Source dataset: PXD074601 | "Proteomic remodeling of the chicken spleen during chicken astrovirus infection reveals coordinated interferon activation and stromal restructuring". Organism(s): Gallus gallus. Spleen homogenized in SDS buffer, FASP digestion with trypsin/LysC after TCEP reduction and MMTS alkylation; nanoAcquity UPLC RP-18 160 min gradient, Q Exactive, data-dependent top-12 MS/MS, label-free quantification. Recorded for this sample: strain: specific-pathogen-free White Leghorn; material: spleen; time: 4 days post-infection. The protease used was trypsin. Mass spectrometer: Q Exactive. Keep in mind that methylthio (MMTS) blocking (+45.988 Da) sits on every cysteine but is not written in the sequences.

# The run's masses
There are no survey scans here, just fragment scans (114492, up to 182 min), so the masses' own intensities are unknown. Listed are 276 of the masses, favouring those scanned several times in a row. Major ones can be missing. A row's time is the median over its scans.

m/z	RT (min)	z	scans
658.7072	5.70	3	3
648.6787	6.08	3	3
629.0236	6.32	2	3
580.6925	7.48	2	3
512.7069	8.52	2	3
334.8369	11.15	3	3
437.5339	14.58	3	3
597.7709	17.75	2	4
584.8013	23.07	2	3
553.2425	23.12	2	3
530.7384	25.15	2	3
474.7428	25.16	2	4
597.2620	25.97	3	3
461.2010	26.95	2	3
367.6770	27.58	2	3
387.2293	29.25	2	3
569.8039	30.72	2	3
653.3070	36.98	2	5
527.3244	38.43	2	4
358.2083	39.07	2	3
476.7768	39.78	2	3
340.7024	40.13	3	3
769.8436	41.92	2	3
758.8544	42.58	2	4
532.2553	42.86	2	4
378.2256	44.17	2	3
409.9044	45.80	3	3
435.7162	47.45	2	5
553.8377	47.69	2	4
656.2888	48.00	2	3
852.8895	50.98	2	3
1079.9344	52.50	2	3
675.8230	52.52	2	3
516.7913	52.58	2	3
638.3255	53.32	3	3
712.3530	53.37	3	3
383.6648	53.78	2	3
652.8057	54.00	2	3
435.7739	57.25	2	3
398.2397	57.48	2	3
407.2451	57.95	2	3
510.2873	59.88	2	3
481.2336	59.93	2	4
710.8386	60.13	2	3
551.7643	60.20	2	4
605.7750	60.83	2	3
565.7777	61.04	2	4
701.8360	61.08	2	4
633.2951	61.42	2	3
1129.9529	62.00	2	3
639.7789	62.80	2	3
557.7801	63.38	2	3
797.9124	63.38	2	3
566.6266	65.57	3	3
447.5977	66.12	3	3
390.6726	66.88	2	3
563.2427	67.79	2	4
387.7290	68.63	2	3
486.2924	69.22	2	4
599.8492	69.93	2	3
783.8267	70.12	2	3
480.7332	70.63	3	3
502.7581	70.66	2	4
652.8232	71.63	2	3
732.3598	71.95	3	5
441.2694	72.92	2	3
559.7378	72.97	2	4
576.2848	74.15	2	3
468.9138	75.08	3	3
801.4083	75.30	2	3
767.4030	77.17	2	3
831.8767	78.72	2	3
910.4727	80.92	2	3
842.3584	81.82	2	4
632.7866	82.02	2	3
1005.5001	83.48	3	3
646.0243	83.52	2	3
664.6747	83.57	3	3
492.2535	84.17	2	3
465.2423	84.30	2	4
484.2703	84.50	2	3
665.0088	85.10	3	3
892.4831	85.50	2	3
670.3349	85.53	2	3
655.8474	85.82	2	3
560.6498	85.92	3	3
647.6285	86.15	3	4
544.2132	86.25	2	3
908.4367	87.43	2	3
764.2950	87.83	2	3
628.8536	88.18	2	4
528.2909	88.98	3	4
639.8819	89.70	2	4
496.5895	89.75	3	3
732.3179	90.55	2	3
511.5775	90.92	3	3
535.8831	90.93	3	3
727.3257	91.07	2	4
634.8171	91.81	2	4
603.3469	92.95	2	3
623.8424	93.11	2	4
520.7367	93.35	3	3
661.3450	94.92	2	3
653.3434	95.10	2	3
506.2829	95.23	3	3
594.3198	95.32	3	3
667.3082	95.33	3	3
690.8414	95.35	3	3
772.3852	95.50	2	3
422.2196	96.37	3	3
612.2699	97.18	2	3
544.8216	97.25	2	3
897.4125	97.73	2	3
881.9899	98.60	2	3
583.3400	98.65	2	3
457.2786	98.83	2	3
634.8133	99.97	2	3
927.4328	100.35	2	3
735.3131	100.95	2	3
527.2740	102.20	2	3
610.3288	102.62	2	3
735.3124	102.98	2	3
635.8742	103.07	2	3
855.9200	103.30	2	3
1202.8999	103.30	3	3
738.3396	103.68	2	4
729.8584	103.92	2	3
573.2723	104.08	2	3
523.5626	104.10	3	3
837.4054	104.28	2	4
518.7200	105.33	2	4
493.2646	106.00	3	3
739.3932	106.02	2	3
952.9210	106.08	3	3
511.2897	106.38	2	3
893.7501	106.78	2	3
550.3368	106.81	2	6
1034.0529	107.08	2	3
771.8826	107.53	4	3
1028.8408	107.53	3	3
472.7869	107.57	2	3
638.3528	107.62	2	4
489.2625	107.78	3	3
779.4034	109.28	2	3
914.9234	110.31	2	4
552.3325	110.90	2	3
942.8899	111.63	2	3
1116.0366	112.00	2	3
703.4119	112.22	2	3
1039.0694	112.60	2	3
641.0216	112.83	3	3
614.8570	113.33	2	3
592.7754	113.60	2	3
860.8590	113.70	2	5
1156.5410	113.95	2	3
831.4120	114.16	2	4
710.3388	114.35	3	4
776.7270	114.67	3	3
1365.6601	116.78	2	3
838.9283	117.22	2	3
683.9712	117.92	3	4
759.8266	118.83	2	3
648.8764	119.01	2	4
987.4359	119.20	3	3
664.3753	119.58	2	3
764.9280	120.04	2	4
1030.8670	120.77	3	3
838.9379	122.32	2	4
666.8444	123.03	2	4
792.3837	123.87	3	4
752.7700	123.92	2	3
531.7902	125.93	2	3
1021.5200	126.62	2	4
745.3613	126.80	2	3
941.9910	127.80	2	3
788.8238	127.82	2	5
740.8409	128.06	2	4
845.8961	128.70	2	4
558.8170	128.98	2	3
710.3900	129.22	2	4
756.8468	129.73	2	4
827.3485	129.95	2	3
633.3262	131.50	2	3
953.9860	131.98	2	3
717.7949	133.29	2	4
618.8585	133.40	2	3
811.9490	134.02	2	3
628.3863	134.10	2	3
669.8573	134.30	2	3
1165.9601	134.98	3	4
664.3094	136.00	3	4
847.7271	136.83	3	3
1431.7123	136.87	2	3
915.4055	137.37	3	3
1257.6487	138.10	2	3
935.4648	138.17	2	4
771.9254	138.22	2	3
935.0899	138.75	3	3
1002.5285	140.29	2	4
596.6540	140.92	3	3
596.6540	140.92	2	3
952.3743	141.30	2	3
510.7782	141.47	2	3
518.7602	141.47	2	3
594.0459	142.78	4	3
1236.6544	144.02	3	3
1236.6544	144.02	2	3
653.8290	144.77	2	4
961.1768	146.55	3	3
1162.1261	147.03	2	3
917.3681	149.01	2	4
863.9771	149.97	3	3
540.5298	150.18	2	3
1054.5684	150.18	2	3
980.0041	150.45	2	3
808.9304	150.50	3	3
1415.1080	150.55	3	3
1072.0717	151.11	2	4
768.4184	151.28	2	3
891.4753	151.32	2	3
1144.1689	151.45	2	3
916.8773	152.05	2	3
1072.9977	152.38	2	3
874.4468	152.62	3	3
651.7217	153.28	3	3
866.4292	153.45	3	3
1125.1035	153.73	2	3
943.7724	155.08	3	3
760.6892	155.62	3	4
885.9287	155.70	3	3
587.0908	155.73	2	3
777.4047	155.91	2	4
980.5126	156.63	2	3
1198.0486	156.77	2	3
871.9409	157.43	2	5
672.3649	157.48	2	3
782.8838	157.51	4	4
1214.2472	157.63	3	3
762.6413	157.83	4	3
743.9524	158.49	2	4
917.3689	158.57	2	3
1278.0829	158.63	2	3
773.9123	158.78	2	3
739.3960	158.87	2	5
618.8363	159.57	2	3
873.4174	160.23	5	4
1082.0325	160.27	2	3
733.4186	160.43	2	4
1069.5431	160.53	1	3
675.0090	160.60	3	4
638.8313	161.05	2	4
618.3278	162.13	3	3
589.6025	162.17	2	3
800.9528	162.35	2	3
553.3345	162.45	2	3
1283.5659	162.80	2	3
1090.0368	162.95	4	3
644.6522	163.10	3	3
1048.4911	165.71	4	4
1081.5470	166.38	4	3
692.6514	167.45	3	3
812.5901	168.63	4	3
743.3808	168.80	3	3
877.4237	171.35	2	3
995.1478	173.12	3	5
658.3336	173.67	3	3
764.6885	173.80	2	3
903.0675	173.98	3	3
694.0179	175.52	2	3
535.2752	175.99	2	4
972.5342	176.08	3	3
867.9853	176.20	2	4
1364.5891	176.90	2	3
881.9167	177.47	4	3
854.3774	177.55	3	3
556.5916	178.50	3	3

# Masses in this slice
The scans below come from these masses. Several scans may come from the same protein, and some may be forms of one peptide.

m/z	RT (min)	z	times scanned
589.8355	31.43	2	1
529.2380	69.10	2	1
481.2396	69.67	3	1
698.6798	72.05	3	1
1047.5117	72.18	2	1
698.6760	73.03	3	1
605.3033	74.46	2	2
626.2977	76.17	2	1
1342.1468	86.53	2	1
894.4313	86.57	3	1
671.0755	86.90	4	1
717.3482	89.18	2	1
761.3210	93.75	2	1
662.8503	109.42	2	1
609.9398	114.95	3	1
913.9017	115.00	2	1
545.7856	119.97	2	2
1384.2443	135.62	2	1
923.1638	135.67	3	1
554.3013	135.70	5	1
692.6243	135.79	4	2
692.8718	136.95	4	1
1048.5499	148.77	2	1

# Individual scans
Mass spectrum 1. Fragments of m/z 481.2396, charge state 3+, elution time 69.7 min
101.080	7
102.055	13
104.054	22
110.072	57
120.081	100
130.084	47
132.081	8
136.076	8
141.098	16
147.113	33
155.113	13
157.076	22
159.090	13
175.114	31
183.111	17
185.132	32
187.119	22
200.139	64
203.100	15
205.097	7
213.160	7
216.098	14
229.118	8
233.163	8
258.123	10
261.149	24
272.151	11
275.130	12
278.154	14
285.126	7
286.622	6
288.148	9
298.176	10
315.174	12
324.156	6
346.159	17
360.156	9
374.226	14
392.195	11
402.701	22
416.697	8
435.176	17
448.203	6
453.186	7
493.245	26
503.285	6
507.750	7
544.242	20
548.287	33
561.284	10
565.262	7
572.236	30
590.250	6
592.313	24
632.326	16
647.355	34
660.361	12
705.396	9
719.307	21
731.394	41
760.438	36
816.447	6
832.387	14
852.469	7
Peak labels: a1 at 102.055 | imm(M) at 104.054 | imm(H) at 110.072 | imm(F) at 120.081 | y1-NH3 at 130.084 | y1 at 147.113 | imm(W) at 159.090 | LV internal at 213.160 | TN internal at 216.098 | y2 at 278.154 | b4-H2O²⁺ at 286.622 | y5-NH3²⁺ at 288.148 | b5-H2O²⁺ at 360.156 | y3 at 392.195 | b6-H2O²⁺ at 416.697 | b3-H2O at 435.176 | b3 at 453.186 | y4 at 493.245 | b4-H2O at 572.236 | b4 at 590.250 | y5 at 592.313 | y6 at 705.396 | b5-H2O at 719.307 | b6-H2O at 832.387 | y7 at 852.469
Sequence: EWHHFLVTNMK
ID confidence: 99%
Protein: Phosphatidylethanolamine-binding protein 1 (PEBP1, A0A8V0ZTA5)

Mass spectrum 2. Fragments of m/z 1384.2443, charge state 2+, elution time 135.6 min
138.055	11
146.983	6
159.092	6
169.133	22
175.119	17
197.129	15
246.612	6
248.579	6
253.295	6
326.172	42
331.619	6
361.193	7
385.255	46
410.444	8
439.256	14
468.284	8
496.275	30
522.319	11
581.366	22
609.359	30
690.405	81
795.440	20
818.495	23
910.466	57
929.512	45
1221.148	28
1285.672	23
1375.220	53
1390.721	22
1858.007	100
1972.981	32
Peak labels: imm(W) at 159.092 | a2 at 169.133 | y1 at 175.119 | b2 at 197.129 | b3 at 326.172 | y3 at 385.255 | b4 at 439.256 | a5 at 468.284 | b5 at 496.275 | y4 at 522.319 | a6 at 581.366 | b6 at 609.359 | y6 at 690.405 | b7 at 795.440 | y7 at 818.495 | b8 at 910.466 | y17²⁺ at 929.512 | parent-H2O²⁺ at 1375.220 | y17 at 1858.007
Sequence: PVELGLWDGPLSLSEVEQKPAHPLR
ID confidence: 99%
Protein: Phosphatidylethanolamine-binding protein 1 (PEBP1, A0A8V0ZTA5)

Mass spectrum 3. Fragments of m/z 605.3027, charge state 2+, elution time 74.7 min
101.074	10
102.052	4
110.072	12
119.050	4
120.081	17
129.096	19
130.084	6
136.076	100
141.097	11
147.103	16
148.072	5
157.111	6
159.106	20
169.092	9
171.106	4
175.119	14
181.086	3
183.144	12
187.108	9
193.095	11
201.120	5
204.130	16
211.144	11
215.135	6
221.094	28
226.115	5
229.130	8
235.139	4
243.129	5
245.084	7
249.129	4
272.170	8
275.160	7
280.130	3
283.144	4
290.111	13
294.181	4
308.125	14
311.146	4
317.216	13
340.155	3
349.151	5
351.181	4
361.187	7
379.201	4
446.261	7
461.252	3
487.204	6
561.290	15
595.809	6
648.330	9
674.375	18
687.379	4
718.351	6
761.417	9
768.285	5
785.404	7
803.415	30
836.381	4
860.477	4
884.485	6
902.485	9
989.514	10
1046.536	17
Peak labels: y1-NH3 at 130.084 | imm(Y) at 136.076 | y2-NH3 at 187.108 | a2 at 193.095 | b2 at 221.094 | a3 at 280.130 | b3-H2O at 290.111 | b3 at 308.125 | y3 at 317.216 | y4 at 446.261 | EIDE internal at 487.204 | y5 at 561.290 | y6 at 674.375 | y7-H2O at 785.404 | y7 at 803.415 | y8-H2O at 884.485 | y8 at 902.485 | y9 at 989.514 | y10 at 1046.536
Sequence: YGSVEIDELGK
ID confidence: 99%
Protein: Phosphatidylethanolamine-binding protein 1 (PEBP1, A0A8V0ZTA5)

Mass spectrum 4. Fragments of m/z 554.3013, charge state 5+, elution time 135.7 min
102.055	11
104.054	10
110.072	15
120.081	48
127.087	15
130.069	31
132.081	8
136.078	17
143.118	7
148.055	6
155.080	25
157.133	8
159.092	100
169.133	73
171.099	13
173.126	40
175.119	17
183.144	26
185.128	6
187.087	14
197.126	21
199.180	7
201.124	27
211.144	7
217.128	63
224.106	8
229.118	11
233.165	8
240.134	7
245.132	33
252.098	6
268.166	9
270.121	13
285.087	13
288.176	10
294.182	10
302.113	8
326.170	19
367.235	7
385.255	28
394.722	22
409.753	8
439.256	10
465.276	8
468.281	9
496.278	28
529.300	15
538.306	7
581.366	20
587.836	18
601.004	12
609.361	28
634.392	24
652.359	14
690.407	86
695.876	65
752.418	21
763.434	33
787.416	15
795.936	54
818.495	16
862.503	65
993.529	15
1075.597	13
Same neutral mass as scan 2, in a different charge state and at about the same time. The peaks in common include scan 2's b3, b4, b5, b6, y1, y3, y6 and y7.
Peak labels: imm(E) at 102.055 | imm(H) at 110.072 | GP-CO internal at 127.087 | GP internal at 155.080 | imm(W) at 159.092 | a2 at 169.133 | y1 at 175.119 | b2 at 197.126 | LS internal at 201.124 | PL internal at 211.144 | VE internal at 229.118 | GPL internal at 268.166 | WD internal at 302.113 | b3 at 326.170 | y3 at 385.255 | y7²⁺ at 409.753 | b4 at 439.256 | y8-NH3²⁺ at 465.276 | a5 at 468.281 | b5 at 496.278 | y9-H2O²⁺ at 529.300 | y9²⁺ at 538.306 | a6 at 581.366 | y10²⁺ at 587.836 | y16³⁺ at 601.004 | b6 at 609.361 | y11²⁺ at 652.359 | y6 at 690.407 | y12²⁺ at 695.876 | y13²⁺ at 752.418 | y14-NH3²⁺ at 787.416 | y14²⁺ at 795.936 | y7 at 818.495 | y9 at 1075.597
Sequence: PVELGLWDGPLSLSEVEQKPAHPLR
ID confidence: 99%
Protein: Phosphatidylethanolamine-binding protein 1 (PEBP1, A0A8V0ZTA5)

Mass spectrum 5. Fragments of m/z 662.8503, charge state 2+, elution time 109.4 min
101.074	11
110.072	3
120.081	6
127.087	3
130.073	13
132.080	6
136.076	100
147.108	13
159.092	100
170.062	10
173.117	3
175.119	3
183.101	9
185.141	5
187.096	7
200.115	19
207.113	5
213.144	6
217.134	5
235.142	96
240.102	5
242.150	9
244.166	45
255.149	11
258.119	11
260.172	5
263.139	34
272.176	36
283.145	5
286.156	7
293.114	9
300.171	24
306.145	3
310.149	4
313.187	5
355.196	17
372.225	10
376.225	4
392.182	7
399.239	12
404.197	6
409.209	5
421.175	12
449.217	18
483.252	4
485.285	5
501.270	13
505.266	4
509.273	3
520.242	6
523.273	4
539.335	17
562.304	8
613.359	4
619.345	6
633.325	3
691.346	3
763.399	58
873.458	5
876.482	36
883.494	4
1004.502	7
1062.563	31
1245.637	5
Peak labels: imm(Y) at 136.076 | imm(W) at 159.092 | a2 at 235.142 | y2 at 244.166 | b2 at 263.139 | WL-CO internal at 272.176 | VW internal at 286.156 | YE internal at 293.114 | WL internal at 300.171 | y3-NH3 at 355.196 | y3 at 372.225 | LVY internal at 376.225 | VYE internal at 392.182 | VWL internal at 399.239 | YEQ internal at 421.175 | b3 at 449.217 | y4-H2O at 483.252 | y4 at 501.270 | LVYE internal at 505.266 | VYEQ internal at 520.242 | y8-NH3²⁺ at 523.273 | b4 at 562.304 | y6 at 763.399 | y7 at 876.482 | y8 at 1062.563
Sequence: YVWLVYEQPK
ID confidence: 99%
Protein: Phosphatidylethanolamine-binding protein 1 (PEBP1, A0A8V0ZTA5)

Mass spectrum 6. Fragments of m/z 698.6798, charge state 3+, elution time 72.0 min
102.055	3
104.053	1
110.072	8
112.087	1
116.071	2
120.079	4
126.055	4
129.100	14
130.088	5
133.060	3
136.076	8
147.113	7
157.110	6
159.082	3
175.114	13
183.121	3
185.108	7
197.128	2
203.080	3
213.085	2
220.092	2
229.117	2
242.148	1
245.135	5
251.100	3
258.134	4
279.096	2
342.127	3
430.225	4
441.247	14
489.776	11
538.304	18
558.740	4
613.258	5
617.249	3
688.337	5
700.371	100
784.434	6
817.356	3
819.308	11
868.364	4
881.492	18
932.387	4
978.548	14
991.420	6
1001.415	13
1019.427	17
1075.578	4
Peak labels: imm(E) at 102.055 | imm(M) at 104.053 | imm(R-NH3) at 112.087 | y1-NH3 at 130.088 | y1 at 147.113 | y8²⁺ at 441.247 | y9²⁺ at 489.776 | y10²⁺ at 538.304 | b10²⁺ at 558.740 | y7 at 784.434 | b7 at 819.308 | y8 at 881.492 | b8 at 932.387 | y9 at 978.548 | b9-H2O at 1001.415 | b9 at 1019.427 | y10 at 1075.578
Sequence: SDSREDEISPPPPMNPVVK
ID confidence: 90%
Protein: cAMP-dependent protein kinase type I-alpha regulatory subunit (PRKAR1A, Q5ZM91)

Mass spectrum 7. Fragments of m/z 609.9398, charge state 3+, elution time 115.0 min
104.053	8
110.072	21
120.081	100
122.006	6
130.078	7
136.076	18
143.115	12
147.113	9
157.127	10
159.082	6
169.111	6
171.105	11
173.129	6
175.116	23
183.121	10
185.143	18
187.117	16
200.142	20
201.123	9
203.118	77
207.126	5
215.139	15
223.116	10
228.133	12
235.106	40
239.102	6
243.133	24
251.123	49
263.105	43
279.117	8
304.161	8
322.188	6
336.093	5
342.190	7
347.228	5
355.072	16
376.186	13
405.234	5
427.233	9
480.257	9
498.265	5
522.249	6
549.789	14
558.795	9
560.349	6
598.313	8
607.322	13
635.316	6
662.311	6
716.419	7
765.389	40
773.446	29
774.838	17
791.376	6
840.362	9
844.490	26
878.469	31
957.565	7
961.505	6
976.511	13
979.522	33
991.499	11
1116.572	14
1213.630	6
Peak labels: imm(M) at 104.053 | imm(H) at 110.072 | imm(F) at 120.081 | y1 at 175.116 | TI internal at 215.139 | a2 at 251.123 | b2 at 279.117 | VEF internal at 376.186 | y4 at 480.257 | y10-H2O²⁺ at 549.789 | y10²⁺ at 558.795 | y11-H2O²⁺ at 598.313 | y11²⁺ at 607.322 | y7 at 765.389 | y14²⁺ at 774.838 | y15²⁺ at 840.362 | y8 at 878.469 | y9-H2O at 961.505 | y9 at 979.522 | y10 at 1116.572 | y11 at 1213.630
Sequence: FMADCPHTIGVEFGTR at M+1
ID confidence: 99%
Protein: Ras-related protein Rab-14 (RAB14, Q5ZKU5)

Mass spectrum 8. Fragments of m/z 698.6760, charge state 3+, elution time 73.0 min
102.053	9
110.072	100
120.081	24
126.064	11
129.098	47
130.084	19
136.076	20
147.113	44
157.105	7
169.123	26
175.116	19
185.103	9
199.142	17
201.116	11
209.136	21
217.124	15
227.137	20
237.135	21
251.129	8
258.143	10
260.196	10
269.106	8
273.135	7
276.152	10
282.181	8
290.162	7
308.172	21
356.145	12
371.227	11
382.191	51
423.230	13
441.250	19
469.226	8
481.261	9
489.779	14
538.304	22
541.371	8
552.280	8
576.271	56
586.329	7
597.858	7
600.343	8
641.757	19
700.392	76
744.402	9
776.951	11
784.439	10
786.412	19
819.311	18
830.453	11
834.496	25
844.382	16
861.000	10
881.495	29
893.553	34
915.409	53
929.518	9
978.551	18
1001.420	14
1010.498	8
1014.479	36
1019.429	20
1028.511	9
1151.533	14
Same precursor as scan 6. Shared peaks include scan 6's b9, y1, y7, y8, y8²⁺, y9, y9²⁺ and y10²⁺.
Peak labels: y1 at 147.113 | y8²⁺ at 441.250 | y9-NH3²⁺ at 481.261 | y9²⁺ at 489.779 | y10²⁺ at 538.304 | y7 at 784.439 | b7 at 819.311 | y8 at 881.495 | y9 at 978.551 | b9-H2O at 1001.420 | b9 at 1019.429
Sequence: SDSREDEISPPPPMNPVVK
ID confidence: 90%
Protein: cAMP-dependent protein kinase type I-alpha regulatory subunit (PRKAR1A, Q5ZM91)
Likely interfering peptide: LMHVAYEEFEK, charge 2, m/z 698.33; its peaks: b3 at 382.191 | y7 at 915.409 | y8 at 1014.479 | y9 at 1151.533

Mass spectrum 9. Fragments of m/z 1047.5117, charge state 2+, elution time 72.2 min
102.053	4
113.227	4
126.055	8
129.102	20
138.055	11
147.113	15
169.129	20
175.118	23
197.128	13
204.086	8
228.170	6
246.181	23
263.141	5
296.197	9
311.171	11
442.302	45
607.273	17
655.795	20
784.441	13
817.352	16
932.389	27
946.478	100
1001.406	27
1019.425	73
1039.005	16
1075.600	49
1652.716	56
Same neutral mass as scan 8, in a different charge state. Recurring here: scan 8's b9, y1 and y7.
Peak labels: y1-H2O at 129.102 | y1 at 147.113 | PV internal at 197.128 | y2-H2O at 228.170 | y2 at 246.181 | PVV internal at 296.197 | NPV internal at 311.171 | y4 at 442.302 | b11²⁺ at 607.273 | b12²⁺ at 655.795 | y7 at 784.441 | b8 at 932.389 | y17²⁺ at 946.478 | b9-H2O at 1001.406 | b9 at 1019.425 | parent-NH3²⁺ at 1039.005 | y10 at 1075.600 | b15 at 1652.716
Sequence: SDSREDEISPPPPMNPVVK
ID confidence: 90%
Protein: cAMP-dependent protein kinase type I-alpha regulatory subunit (PRKAR1A, Q5ZM91)

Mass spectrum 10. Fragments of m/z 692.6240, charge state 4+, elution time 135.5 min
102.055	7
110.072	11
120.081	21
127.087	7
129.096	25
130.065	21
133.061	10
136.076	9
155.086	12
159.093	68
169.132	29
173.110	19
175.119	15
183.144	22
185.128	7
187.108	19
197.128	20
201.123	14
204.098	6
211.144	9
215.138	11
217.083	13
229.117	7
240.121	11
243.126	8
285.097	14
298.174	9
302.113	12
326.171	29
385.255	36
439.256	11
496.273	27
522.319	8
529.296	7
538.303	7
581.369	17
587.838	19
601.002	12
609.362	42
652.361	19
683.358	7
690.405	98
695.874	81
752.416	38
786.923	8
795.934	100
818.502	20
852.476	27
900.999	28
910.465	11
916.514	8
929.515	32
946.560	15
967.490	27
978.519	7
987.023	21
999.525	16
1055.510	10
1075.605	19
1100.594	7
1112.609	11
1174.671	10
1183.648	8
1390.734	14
The same neutral mass as scan 4, in a different charge state and at about the same time. Recurring here: that scan's y9, y9²⁺, y10²⁺, y11²⁺, y12²⁺, y13²⁺, y14²⁺ and y16³⁺.
Peak labels: imm(E) at 102.055 | imm(H) at 110.072 | imm(W) at 159.093 | a2 at 169.132 | y1 at 175.119 | b2 at 197.128 | LS internal at 201.123 | PL internal at 211.144 | SE internal at 217.083 | VE internal at 229.117 | a3 at 298.174 | WD internal at 302.113 | b3 at 326.171 | y3 at 385.255 | b4 at 439.256 | b5 at 496.273 | y4 at 522.319 | y9-H2O²⁺ at 529.296 | y9²⁺ at 538.303 | a6 at 581.369 | y10²⁺ at 587.838 | y16³⁺ at 601.002 | b6 at 609.362 | y11²⁺ at 652.361 | y6 at 690.405 | y12²⁺ at 695.874 | y13²⁺ at 752.416 | y14-H2O²⁺ at 786.923 | y14²⁺ at 795.934 | y7 at 818.502 | y15²⁺ at 852.476 | y16²⁺ at 900.999 | b8 at 910.465 | y17²⁺ at 929.515 | y8 at 946.560 | b9 at 967.490 | y18-NH3²⁺ at 978.519 | y18²⁺ at 987.023 | y9 at 1075.605 | y10 at 1174.671 | y12 at 1390.734
Sequence: PVELGLWDGPLSLSEVEQKPAHPLR
ID confidence: 99%
Protein: Phosphatidylethanolamine-binding protein 1 (PEBP1, A0A8V0ZTA5)

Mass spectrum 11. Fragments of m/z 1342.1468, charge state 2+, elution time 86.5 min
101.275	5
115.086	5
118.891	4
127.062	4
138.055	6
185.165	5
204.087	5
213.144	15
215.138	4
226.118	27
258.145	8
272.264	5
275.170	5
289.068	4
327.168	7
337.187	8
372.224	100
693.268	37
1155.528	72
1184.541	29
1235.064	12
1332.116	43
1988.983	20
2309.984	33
Peak labels: a2 at 185.165 | LT internal at 215.138 | PQ internal at 226.118 | y2-NH3 at 258.145 | y2 at 275.170 | PTQ internal at 327.168 | y3 at 372.224 | y6 at 693.268 | b20²⁺ at 1155.528 | y20²⁺ at 1184.541 | y21²⁺ at 1235.064
Sequence: VLTPTQVQHRPTSIEWDGCDPQK at M+2
ID confidence: 60%
Protein: Phosphatidylethanolamine-binding protein 1 (PEBP1, A0A8V0ZTA5), if the peptide is right

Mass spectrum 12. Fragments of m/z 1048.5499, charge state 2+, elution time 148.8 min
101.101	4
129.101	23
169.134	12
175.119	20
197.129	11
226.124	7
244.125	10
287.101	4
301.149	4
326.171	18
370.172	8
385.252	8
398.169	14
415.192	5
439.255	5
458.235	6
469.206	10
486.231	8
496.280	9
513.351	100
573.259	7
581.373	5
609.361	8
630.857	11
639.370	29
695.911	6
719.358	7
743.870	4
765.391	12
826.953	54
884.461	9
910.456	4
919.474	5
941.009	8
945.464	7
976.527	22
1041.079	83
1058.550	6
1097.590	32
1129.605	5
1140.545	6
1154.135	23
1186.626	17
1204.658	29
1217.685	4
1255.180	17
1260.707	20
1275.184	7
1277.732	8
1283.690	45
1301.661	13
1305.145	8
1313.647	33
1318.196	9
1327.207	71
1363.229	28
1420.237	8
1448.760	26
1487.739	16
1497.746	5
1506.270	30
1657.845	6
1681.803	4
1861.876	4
Compared with scan 10, the neutral mass is about 671.38 Da lighter. The peaks in common include that scan's b2, b3, b4, b5 and b6. Moved by the same mass: scan 10's y12 to 719.358 (y6 here).
Peak labels: y1-H2O at 129.101 | a2 at 169.134 | b2 at 197.129 | b3 at 326.171 | b4 at 439.255 | b5 at 496.280 | b6 at 609.361 | y6 at 719.358 | y8 at 919.474 | y10 at 1129.605 | y11 at 1186.626 | y12 at 1301.661 | y13 at 1487.739 | y15 at 1657.845
Sequence: PVELGLWDGPLSLSEVEQK
ID confidence: 90%
Protein: Phosphatidylethanolamine-binding protein 1 (PEBP1, A0A8V0ZTA5)

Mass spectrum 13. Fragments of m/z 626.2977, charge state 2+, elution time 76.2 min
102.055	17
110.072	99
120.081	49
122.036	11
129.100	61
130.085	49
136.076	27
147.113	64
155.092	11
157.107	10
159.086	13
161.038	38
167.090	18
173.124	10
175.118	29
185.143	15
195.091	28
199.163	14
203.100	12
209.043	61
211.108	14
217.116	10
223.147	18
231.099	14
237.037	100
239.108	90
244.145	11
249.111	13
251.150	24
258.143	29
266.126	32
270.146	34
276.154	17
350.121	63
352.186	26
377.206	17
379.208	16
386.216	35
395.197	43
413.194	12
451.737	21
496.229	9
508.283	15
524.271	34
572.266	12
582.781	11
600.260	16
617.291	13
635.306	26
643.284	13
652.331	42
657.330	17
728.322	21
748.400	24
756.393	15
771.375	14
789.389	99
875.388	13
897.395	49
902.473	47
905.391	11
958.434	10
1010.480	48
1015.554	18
Peak labels: imm(E) at 102.055 | imm(H) at 110.072 | imm(F) at 120.081 | y1-NH3 at 130.085 | y1 at 147.113 | a2 at 209.043 | TE internal at 231.099 | b2 at 237.037 | LH internal at 251.150 | y2-H2O at 258.143 | HQ internal at 266.126 | y2 at 276.154 | b3 at 350.121 | y3 at 377.206 | LHQ internal at 379.208 | y6²⁺ at 395.197 | HQF internal at 413.194 | y7²⁺ at 451.737 | y8²⁺ at 508.283 | y4 at 524.271 | a5 at 572.266 | y9²⁺ at 582.781 | b5 at 600.260 | parent-H2O²⁺ at 617.291 | y5-NH3 at 635.306 | y5 at 652.331 | b6 at 728.322 | y6-H2O at 771.375 | y6 at 789.389 | b7 at 875.388 | y7 at 902.473 | b8-H2O at 958.434 | y8 at 1015.554
Sequence: SCLLHQFTEK
ID confidence: 99%
Protein: Ras-related protein Rab-14 (RAB14, Q5ZKU5)

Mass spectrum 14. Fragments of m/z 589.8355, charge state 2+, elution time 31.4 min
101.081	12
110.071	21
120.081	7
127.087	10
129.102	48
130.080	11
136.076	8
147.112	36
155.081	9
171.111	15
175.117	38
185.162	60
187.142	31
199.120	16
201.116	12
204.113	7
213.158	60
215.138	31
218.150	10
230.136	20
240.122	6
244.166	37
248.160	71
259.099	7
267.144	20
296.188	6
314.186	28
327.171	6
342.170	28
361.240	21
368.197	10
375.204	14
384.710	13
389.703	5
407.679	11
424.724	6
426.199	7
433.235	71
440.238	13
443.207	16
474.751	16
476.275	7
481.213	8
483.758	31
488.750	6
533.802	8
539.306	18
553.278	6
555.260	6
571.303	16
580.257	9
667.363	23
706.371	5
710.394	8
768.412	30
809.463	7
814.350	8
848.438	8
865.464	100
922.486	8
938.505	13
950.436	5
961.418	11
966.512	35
Peak labels: imm(H) at 110.071 | y1 at 175.117 | a2 at 185.162 | LT-CO internal at 187.142 | b2 at 213.158 | LT internal at 215.138 | y6²⁺ at 384.710 | y7-NH3²⁺ at 424.724 | y7²⁺ at 433.235 | y3 at 440.238 | y8-H2O²⁺ at 474.751 | y8²⁺ at 483.758 | y4 at 539.306 | y5 at 667.363 | y6 at 768.412 | y7-NH3 at 848.438 | y7 at 865.464 | y8 at 966.512
Sequence: VLTPTQVQHR
ID confidence: 99%
Protein: Phosphatidylethanolamine-binding protein 1 (PEBP1, A0A8V0ZTA5)

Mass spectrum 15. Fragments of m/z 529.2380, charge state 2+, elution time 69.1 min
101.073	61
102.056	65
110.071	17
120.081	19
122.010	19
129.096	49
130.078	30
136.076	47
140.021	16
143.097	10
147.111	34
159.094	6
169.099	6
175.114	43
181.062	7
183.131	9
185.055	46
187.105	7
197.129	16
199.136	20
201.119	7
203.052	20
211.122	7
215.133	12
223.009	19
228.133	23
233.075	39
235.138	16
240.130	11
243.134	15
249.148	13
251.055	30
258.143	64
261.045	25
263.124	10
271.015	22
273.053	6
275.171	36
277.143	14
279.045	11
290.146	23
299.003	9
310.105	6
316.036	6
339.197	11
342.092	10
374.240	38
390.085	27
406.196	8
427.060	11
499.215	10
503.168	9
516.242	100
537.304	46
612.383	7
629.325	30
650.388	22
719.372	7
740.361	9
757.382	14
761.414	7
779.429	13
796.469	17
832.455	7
Peak labels: a1 at 102.056 | imm(Y) at 136.076 | y1 at 147.111 | a2 at 251.055 | y2-NH3 at 258.143 | y2 at 275.171 | b2 at 279.045 | y3 at 374.240 | ELY internal at 406.196 | b4-H2O at 503.168 | y4 at 537.304 | y5 at 650.388 | y6-H2O at 761.414 | y6 at 779.429
Sequence: ECELYVQK
ID confidence: 99%
Protein: cAMP-dependent protein kinase type I-alpha regulatory subunit (PRKAR1A, Q5ZM91)
Likely interfering peptide: CCQLPEDR, charge 2, m/z 528.19; its peaks: y2 at 290.146 | b2 at 299.003 | b3 at 427.060 | y4 at 516.242 | y5 at 629.325 | y6 at 757.382

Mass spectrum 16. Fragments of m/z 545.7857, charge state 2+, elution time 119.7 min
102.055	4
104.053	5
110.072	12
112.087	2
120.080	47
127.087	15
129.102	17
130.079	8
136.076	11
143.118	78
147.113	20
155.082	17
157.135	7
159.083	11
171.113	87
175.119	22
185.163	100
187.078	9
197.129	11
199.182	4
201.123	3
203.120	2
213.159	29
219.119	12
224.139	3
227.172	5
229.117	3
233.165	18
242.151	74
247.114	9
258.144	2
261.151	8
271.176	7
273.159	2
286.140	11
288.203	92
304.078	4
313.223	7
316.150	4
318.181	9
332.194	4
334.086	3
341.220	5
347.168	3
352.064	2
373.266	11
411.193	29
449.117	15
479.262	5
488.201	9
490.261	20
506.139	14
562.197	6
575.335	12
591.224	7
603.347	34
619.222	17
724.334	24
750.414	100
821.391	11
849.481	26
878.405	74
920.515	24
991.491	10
Peak labels: y1-H2O at 129.102 | y1 at 147.113 | a2 at 185.163 | b2 at 213.159 | GPC internal at 304.078 | SDI internal at 316.150 | PCS internal at 334.086 | CSD internal at 352.064 | y7²⁺ at 411.193 | PCSD internal at 449.117 | PCSDI internal at 562.197 | y5 at 575.335 | y6 at 724.334 | y7 at 821.391 | y8 at 878.405 | y9 at 991.491
Sequence: VLGPCSDILK
ID confidence: 99%
Protein: cAMP-dependent protein kinase type I-alpha regulatory subunit (PRKAR1A, Q5ZM91)
Likely interfering peptide: GLAVFISDIR, charge 2, m/z 545.82; its peaks: b2 at 171.113 | y1 at 175.119 | b3 at 242.151 | y2 at 288.203 | b4 at 341.220 | y4 at 490.261 | y5 at 603.347 | y6 at 750.414 | y7 at 849.481 | y8 at 920.515

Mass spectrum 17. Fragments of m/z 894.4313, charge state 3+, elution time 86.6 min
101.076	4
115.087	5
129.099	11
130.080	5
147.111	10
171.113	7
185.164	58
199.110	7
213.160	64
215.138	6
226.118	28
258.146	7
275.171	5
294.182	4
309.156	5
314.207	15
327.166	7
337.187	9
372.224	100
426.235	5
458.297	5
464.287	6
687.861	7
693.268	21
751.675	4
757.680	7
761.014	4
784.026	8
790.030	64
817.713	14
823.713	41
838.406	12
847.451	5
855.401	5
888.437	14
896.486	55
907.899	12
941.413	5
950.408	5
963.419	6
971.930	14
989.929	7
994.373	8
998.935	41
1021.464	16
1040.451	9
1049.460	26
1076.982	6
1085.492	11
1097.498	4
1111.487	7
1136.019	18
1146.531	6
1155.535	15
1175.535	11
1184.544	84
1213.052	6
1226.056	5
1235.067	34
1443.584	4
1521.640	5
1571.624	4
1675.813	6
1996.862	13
Compared with scan 14, this peptide measures about 1502.62 Da heavier. Recurring here: that scan's b2. Moved by the same mass, divided by the ion's charge: that scan's y6²⁺ to 1136.019 (y19²⁺ here), y7²⁺ to 1184.544 (y20²⁺ here), y8²⁺ to 1235.067 (y21²⁺ here).
Peak labels: y1 at 147.111 | TP-CO internal at 171.113 | a2 at 185.164 | TP internal at 199.110 | b2 at 213.160 | LT internal at 215.138 | PQ internal at 226.118 | y2-NH3 at 258.146 | y2 at 275.171 | PTQ-H2O internal at 309.156 | b3 at 314.207 | PTQ internal at 327.166 | y3 at 372.224 | PTQV internal at 426.235 | y6 at 693.268 | y20³⁺ at 790.030 | y21³⁺ at 823.713 | y15²⁺ at 907.899 | y16-NH3²⁺ at 963.419 | y16²⁺ at 971.930 | y8 at 994.373 | y17²⁺ at 1021.464 | y18-NH3²⁺ at 1076.982 | y18²⁺ at 1085.492 | y19²⁺ at 1136.019 | b20-H2O²⁺ at 1146.531 | b20²⁺ at 1155.535 | y20-H2O²⁺ at 1175.535 | y20²⁺ at 1184.544 | y21-H2O²⁺ at 1226.056 | y21²⁺ at 1235.067 | y13 at 1521.640
Sequence: VLTPTQVQHRPTSIEWDGCDPQK
ID confidence: 99%
Protein: Phosphatidylethanolamine-binding protein 1 (PEBP1, A0A8V0ZTA5)

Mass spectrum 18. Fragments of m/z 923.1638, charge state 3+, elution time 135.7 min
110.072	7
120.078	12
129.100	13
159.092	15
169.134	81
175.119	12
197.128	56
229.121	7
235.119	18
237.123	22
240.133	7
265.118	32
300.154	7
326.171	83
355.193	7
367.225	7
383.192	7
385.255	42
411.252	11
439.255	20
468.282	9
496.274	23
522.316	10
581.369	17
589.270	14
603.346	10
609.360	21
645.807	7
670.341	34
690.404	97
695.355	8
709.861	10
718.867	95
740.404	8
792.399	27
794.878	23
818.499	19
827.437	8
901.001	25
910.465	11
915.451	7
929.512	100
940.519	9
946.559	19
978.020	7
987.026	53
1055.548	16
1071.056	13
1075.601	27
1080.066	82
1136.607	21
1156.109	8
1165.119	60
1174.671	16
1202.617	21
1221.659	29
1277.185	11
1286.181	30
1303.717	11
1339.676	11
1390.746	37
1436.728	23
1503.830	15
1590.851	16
Same neutral mass as scan 4, in a different charge state and at about the same time. Recurring here: scan 4's b4, b5, b6, y1, y3, y6, y7 and y9.
Peak labels: imm(H) at 110.072 | imm(W) at 159.092 | a2 at 169.134 | y1 at 175.119 | b2 at 197.128 | HP internal at 235.119 | ELG internal at 300.154 | b3 at 326.171 | DGPL internal at 383.192 | y3 at 385.255 | b4 at 439.255 | a5 at 468.282 | b5 at 496.274 | y4 at 522.316 | a6 at 581.369 | b6 at 609.360 | y6 at 690.404 | y7 at 818.499 | y16²⁺ at 901.001 | b8 at 910.465 | y17²⁺ at 929.512 | y8 at 946.559 | y18-H2O²⁺ at 978.020 | y18²⁺ at 987.026 | y19-H2O²⁺ at 1071.056 | y9 at 1075.601 | y19²⁺ at 1080.066 | y20²⁺ at 1136.607 | y21-H2O²⁺ at 1156.109 | y21²⁺ at 1165.119 | y10 at 1174.671 | y22²⁺ at 1221.659 | y23-H2O²⁺ at 1277.185 | y23²⁺ at 1286.181 | y11 at 1303.717 | y12 at 1390.746 | y13 at 1503.830 | y14 at 1590.851
Sequence: PVELGLWDGPLSLSEVEQKPAHPLR
ID confidence: 99%
Protein: Phosphatidylethanolamine-binding protein 1 (PEBP1, A0A8V0ZTA5)

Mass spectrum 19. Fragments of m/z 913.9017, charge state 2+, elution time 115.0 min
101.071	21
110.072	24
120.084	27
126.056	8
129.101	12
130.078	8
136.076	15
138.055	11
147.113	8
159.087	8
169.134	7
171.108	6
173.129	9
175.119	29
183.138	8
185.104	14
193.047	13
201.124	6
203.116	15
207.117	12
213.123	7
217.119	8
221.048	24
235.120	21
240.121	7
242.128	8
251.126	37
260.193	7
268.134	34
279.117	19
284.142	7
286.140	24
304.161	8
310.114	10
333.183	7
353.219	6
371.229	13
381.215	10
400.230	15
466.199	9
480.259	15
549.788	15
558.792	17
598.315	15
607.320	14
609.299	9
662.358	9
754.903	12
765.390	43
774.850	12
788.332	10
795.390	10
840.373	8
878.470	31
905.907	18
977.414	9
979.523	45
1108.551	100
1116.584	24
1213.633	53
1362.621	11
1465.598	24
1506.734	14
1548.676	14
Peak labels: imm(H) at 110.072 | y1 at 175.119 | b2 at 279.117 | GVE internal at 286.140 | y3 at 333.183 | TIGV internal at 371.229 | y4 at 480.259 | y10-H2O²⁺ at 549.788 | y10²⁺ at 558.792 | y11-H2O²⁺ at 598.315 | y11²⁺ at 607.320 | y5 at 609.299 | y7 at 765.390 | y14²⁺ at 774.850 | y15²⁺ at 840.373 | y8 at 878.470 | y9 at 979.523 | y10 at 1116.584 | y11 at 1213.633 | y12 at 1362.621 | y14 at 1548.676
Sequence: FMADCPHTIGVEFGTR
ID confidence: 99%
Protein: Ras-related protein Rab-14 (RAB14, Q5ZKU5)

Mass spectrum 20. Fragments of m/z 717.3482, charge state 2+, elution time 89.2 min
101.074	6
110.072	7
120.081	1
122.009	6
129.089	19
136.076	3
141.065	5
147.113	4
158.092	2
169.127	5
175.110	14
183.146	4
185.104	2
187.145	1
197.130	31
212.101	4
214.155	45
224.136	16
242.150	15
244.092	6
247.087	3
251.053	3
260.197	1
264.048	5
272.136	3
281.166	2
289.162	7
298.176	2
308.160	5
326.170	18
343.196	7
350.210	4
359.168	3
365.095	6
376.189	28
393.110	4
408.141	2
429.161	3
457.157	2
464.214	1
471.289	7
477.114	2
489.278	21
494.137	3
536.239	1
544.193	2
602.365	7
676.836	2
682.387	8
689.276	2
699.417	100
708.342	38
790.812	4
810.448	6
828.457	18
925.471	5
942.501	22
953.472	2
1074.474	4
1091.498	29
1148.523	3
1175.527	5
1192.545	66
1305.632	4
Peak labels: y1-NH3 at 158.092 | a2 at 214.155 | b2-H2O at 224.136 | b2 at 242.150 | NE internal at 244.092 | TC internal at 251.053 | CN internal at 264.048 | y2-NH3 at 272.136 | y2 at 289.162 | b3-NH3 at 326.170 | b3 at 343.196 | y6²⁺ at 350.210 | y3-NH3 at 359.168 | TCN internal at 365.095 | y4 at 489.278 | TCNE internal at 494.137 | y5 at 602.365 | y6-NH3 at 682.387 | y6 at 699.417 | parent-H2O²⁺ at 708.342 | y7-H2O at 810.448 | y7 at 828.457 | y8-NH3 at 925.471 | y8 at 942.501 | y9-NH3 at 1074.474 | y9 at 1091.498 | y10-NH3 at 1175.527 | y10 at 1192.545 | y11 at 1305.632
Sequence: QLTCNEPILSNR
ID confidence: 99%
Protein: Phosphatidylethanolamine-binding protein 1 (PEBP1, A0A8V0ZTA5)

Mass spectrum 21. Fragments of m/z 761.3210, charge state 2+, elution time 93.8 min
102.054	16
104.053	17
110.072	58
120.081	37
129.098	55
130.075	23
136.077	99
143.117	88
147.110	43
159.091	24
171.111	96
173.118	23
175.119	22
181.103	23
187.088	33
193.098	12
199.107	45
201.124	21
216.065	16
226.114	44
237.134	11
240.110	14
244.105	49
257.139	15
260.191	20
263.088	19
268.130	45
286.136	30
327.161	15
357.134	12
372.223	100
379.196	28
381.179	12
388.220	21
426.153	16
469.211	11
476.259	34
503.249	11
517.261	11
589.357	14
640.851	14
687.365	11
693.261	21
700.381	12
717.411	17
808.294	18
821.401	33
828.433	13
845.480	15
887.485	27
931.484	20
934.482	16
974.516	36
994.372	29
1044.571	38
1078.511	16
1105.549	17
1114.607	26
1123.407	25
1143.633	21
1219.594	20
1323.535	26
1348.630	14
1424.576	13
Against scan 17, this peptide measures about 1159.64 Da lighter. Shared peaks include scan 17's y3, y6 and y8.
Peak labels: imm(E) at 102.054 | imm(W) at 159.091 | a2 at 171.111 | b2 at 199.107 | b3-H2O at 268.130 | b3 at 286.136 | y3 at 372.223 | y6 at 693.261 | y7 at 808.294 | y8 at 994.372 | y9 at 1123.407 | y11 at 1323.535 | y12 at 1424.576
Sequence: PTSIEWDGCDPQK
ID confidence: 99%
Protein: Phosphatidylethanolamine-binding protein 1 (PEBP1, A0A8V0ZTA5)

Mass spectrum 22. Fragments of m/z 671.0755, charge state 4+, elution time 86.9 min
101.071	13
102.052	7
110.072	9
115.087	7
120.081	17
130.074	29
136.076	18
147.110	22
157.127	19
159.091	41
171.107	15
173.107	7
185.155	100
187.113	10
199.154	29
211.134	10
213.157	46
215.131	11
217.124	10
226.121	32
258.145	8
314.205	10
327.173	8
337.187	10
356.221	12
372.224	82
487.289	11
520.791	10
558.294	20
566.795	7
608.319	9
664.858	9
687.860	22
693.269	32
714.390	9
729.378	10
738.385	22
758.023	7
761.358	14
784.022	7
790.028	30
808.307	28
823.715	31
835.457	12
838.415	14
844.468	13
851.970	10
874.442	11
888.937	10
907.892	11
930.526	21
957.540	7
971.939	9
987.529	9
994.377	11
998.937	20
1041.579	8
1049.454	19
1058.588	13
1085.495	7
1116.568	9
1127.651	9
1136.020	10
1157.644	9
The same neutral mass as scan 17, at another charge and at about the same time. Recurring here: scan 17's y6, y8, y15²⁺, y16²⁺, y18²⁺, y19²⁺, y20³⁺ and y21³⁺.
Peak labels: imm(Q) at 101.071 | imm(H) at 110.072 | y1 at 147.110 | imm(W) at 159.091 | b2 at 213.157 | y2-NH3 at 258.145 | b3 at 314.205 | y3 at 372.224 | y6 at 693.269 | b13-H2O²⁺ at 714.390 | y20³⁺ at 790.028 | y7 at 808.307 | y21³⁺ at 823.715 | b15-H2O²⁺ at 835.457 | b15²⁺ at 844.468 | y15²⁺ at 907.892 | y16²⁺ at 971.939 | b9-NH3 at 987.529 | y8 at 994.377 | y18²⁺ at 1085.495 | y19²⁺ at 1136.020
Sequence: VLTPTQVQHRPTSIEWDGCDPQK
ID confidence: 99%
Protein: Phosphatidylethanolamine-binding protein 1 (PEBP1, A0A8V0ZTA5)

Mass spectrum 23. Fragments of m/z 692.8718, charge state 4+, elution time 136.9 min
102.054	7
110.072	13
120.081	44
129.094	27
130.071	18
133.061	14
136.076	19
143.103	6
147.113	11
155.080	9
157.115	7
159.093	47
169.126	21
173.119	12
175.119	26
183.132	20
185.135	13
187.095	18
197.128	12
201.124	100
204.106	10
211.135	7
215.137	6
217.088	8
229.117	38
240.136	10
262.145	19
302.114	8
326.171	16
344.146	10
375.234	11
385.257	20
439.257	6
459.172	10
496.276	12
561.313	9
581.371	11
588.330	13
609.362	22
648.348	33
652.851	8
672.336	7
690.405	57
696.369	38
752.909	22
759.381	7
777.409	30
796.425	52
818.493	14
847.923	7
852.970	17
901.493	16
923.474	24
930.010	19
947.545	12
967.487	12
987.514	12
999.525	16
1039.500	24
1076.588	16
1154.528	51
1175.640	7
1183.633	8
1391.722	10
Relative to scan 2, the neutral mass is about 0.98 Da heavier. Recurring here: scan 2's b3, b4, b5, b6, y1, y3, y6 and y7. Moved by the same mass, divided by the ion's charge: scan 2's y17²⁺ to 930.010.
Peak labels: imm(E) at 102.054 | imm(H) at 110.072 | GP internal at 155.080 | imm(W) at 159.093 | y1 at 175.119 | b2 at 197.128 | LS internal at 201.124 | VE internal at 229.117 | WD internal at 302.114 | b3 at 326.171 | y3 at 385.257 | b4 at 439.257 | b5 at 496.276 | y10²⁺ at 588.330 | b6 at 609.362 | y11²⁺ at 652.851 | y6 at 690.405 | y12²⁺ at 696.369 | y13²⁺ at 752.909 | y21³⁺ at 777.409 | y14²⁺ at 796.425 | y7 at 818.493 | y15²⁺ at 852.970 | y16²⁺ at 901.493 | y17²⁺ at 930.010 | y8 at 947.545 | b9 at 967.487 | y18²⁺ at 987.514 | y9 at 1076.588 | y10 at 1175.640 | y12 at 1391.722
Sequence: PVELGLWDGPLSLSEVEQ[Deamidated]KPAHPLR
ID confidence: 99%
Protein: Phosphatidylethanolamine-binding protein 1 (PEBP1, A0A8V0ZTA5)

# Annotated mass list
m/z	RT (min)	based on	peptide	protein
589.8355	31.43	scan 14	VLTPTQVQHR	PEBP1
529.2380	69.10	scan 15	ECELYVQK	PRKAR1A
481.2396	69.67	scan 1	EWHHFLVTNMK	PEBP1
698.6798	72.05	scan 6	SDSREDEISPPPPMNPVVK	PRKAR1A
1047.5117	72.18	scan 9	SDSREDEISPPPPMNPVVK	PRKAR1A
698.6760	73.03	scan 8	SDSREDEISPPPPMNPVVK	PRKAR1A
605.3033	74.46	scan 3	YGSVEIDELGK	PEBP1
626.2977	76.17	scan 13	SCLLHQFTEK	RAB14
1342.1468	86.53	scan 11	VLTPTQVQHRPTSIEWDGCDPQK at M+2 (uncertain)	PEBP1, if the peptide is right
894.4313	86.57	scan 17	VLTPTQVQHRPTSIEWDGCDPQK	PEBP1
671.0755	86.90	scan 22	VLTPTQVQHRPTSIEWDGCDPQK	PEBP1
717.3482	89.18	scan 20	QLTCNEPILSNR	PEBP1
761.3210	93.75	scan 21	PTSIEWDGCDPQK	PEBP1
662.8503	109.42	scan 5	YVWLVYEQPK	PEBP1
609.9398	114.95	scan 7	FMADCPHTIGVEFGTR at M+1	RAB14
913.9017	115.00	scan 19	FMADCPHTIGVEFGTR	RAB14
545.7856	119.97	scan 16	VLGPCSDILK	PRKAR1A
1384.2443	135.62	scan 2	PVELGLWDGPLSLSEVEQKPAHPLR	PEBP1
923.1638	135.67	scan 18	PVELGLWDGPLSLSEVEQKPAHPLR	PEBP1
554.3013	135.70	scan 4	PVELGLWDGPLSLSEVEQKPAHPLR	PEBP1
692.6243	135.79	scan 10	PVELGLWDGPLSLSEVEQKPAHPLR	PEBP1
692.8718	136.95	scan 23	PVELGLWDGPLSLSEVEQ[Deamidated]KPAHPLR	PEBP1
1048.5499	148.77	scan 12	PVELGLWDGPLSLSEVEQK	PEBP1

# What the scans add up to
- Scans 1, 2, 3, 4, 5, 10, 12, 14, 17, 18, 20, 21, 22 and 23: 9 peptides of Phosphatidylethanolamine-binding protein 1 (PEBP1, A0A8V0ZTA5). These scans cover residues 2-26, 29-62, 83-93 and 120-141 of its 187 residues. Scan 11 may belong here too.
- Scans 6, 8, 9, 15 and 16: 3 peptides of cAMP-dependent protein kinase type I-alpha regulatory subunit (PRKAR1A, Q5ZM91). These scans cover residues 17-24, 75-93 and 359-368 of its 382 residues.
- Scans 7, 13 and 19: 2 peptides of Ras-related protein Rab-14 (RAB14, Q5ZKU5). These scans cover residues 25-34 and 36-51 of its 215 residues.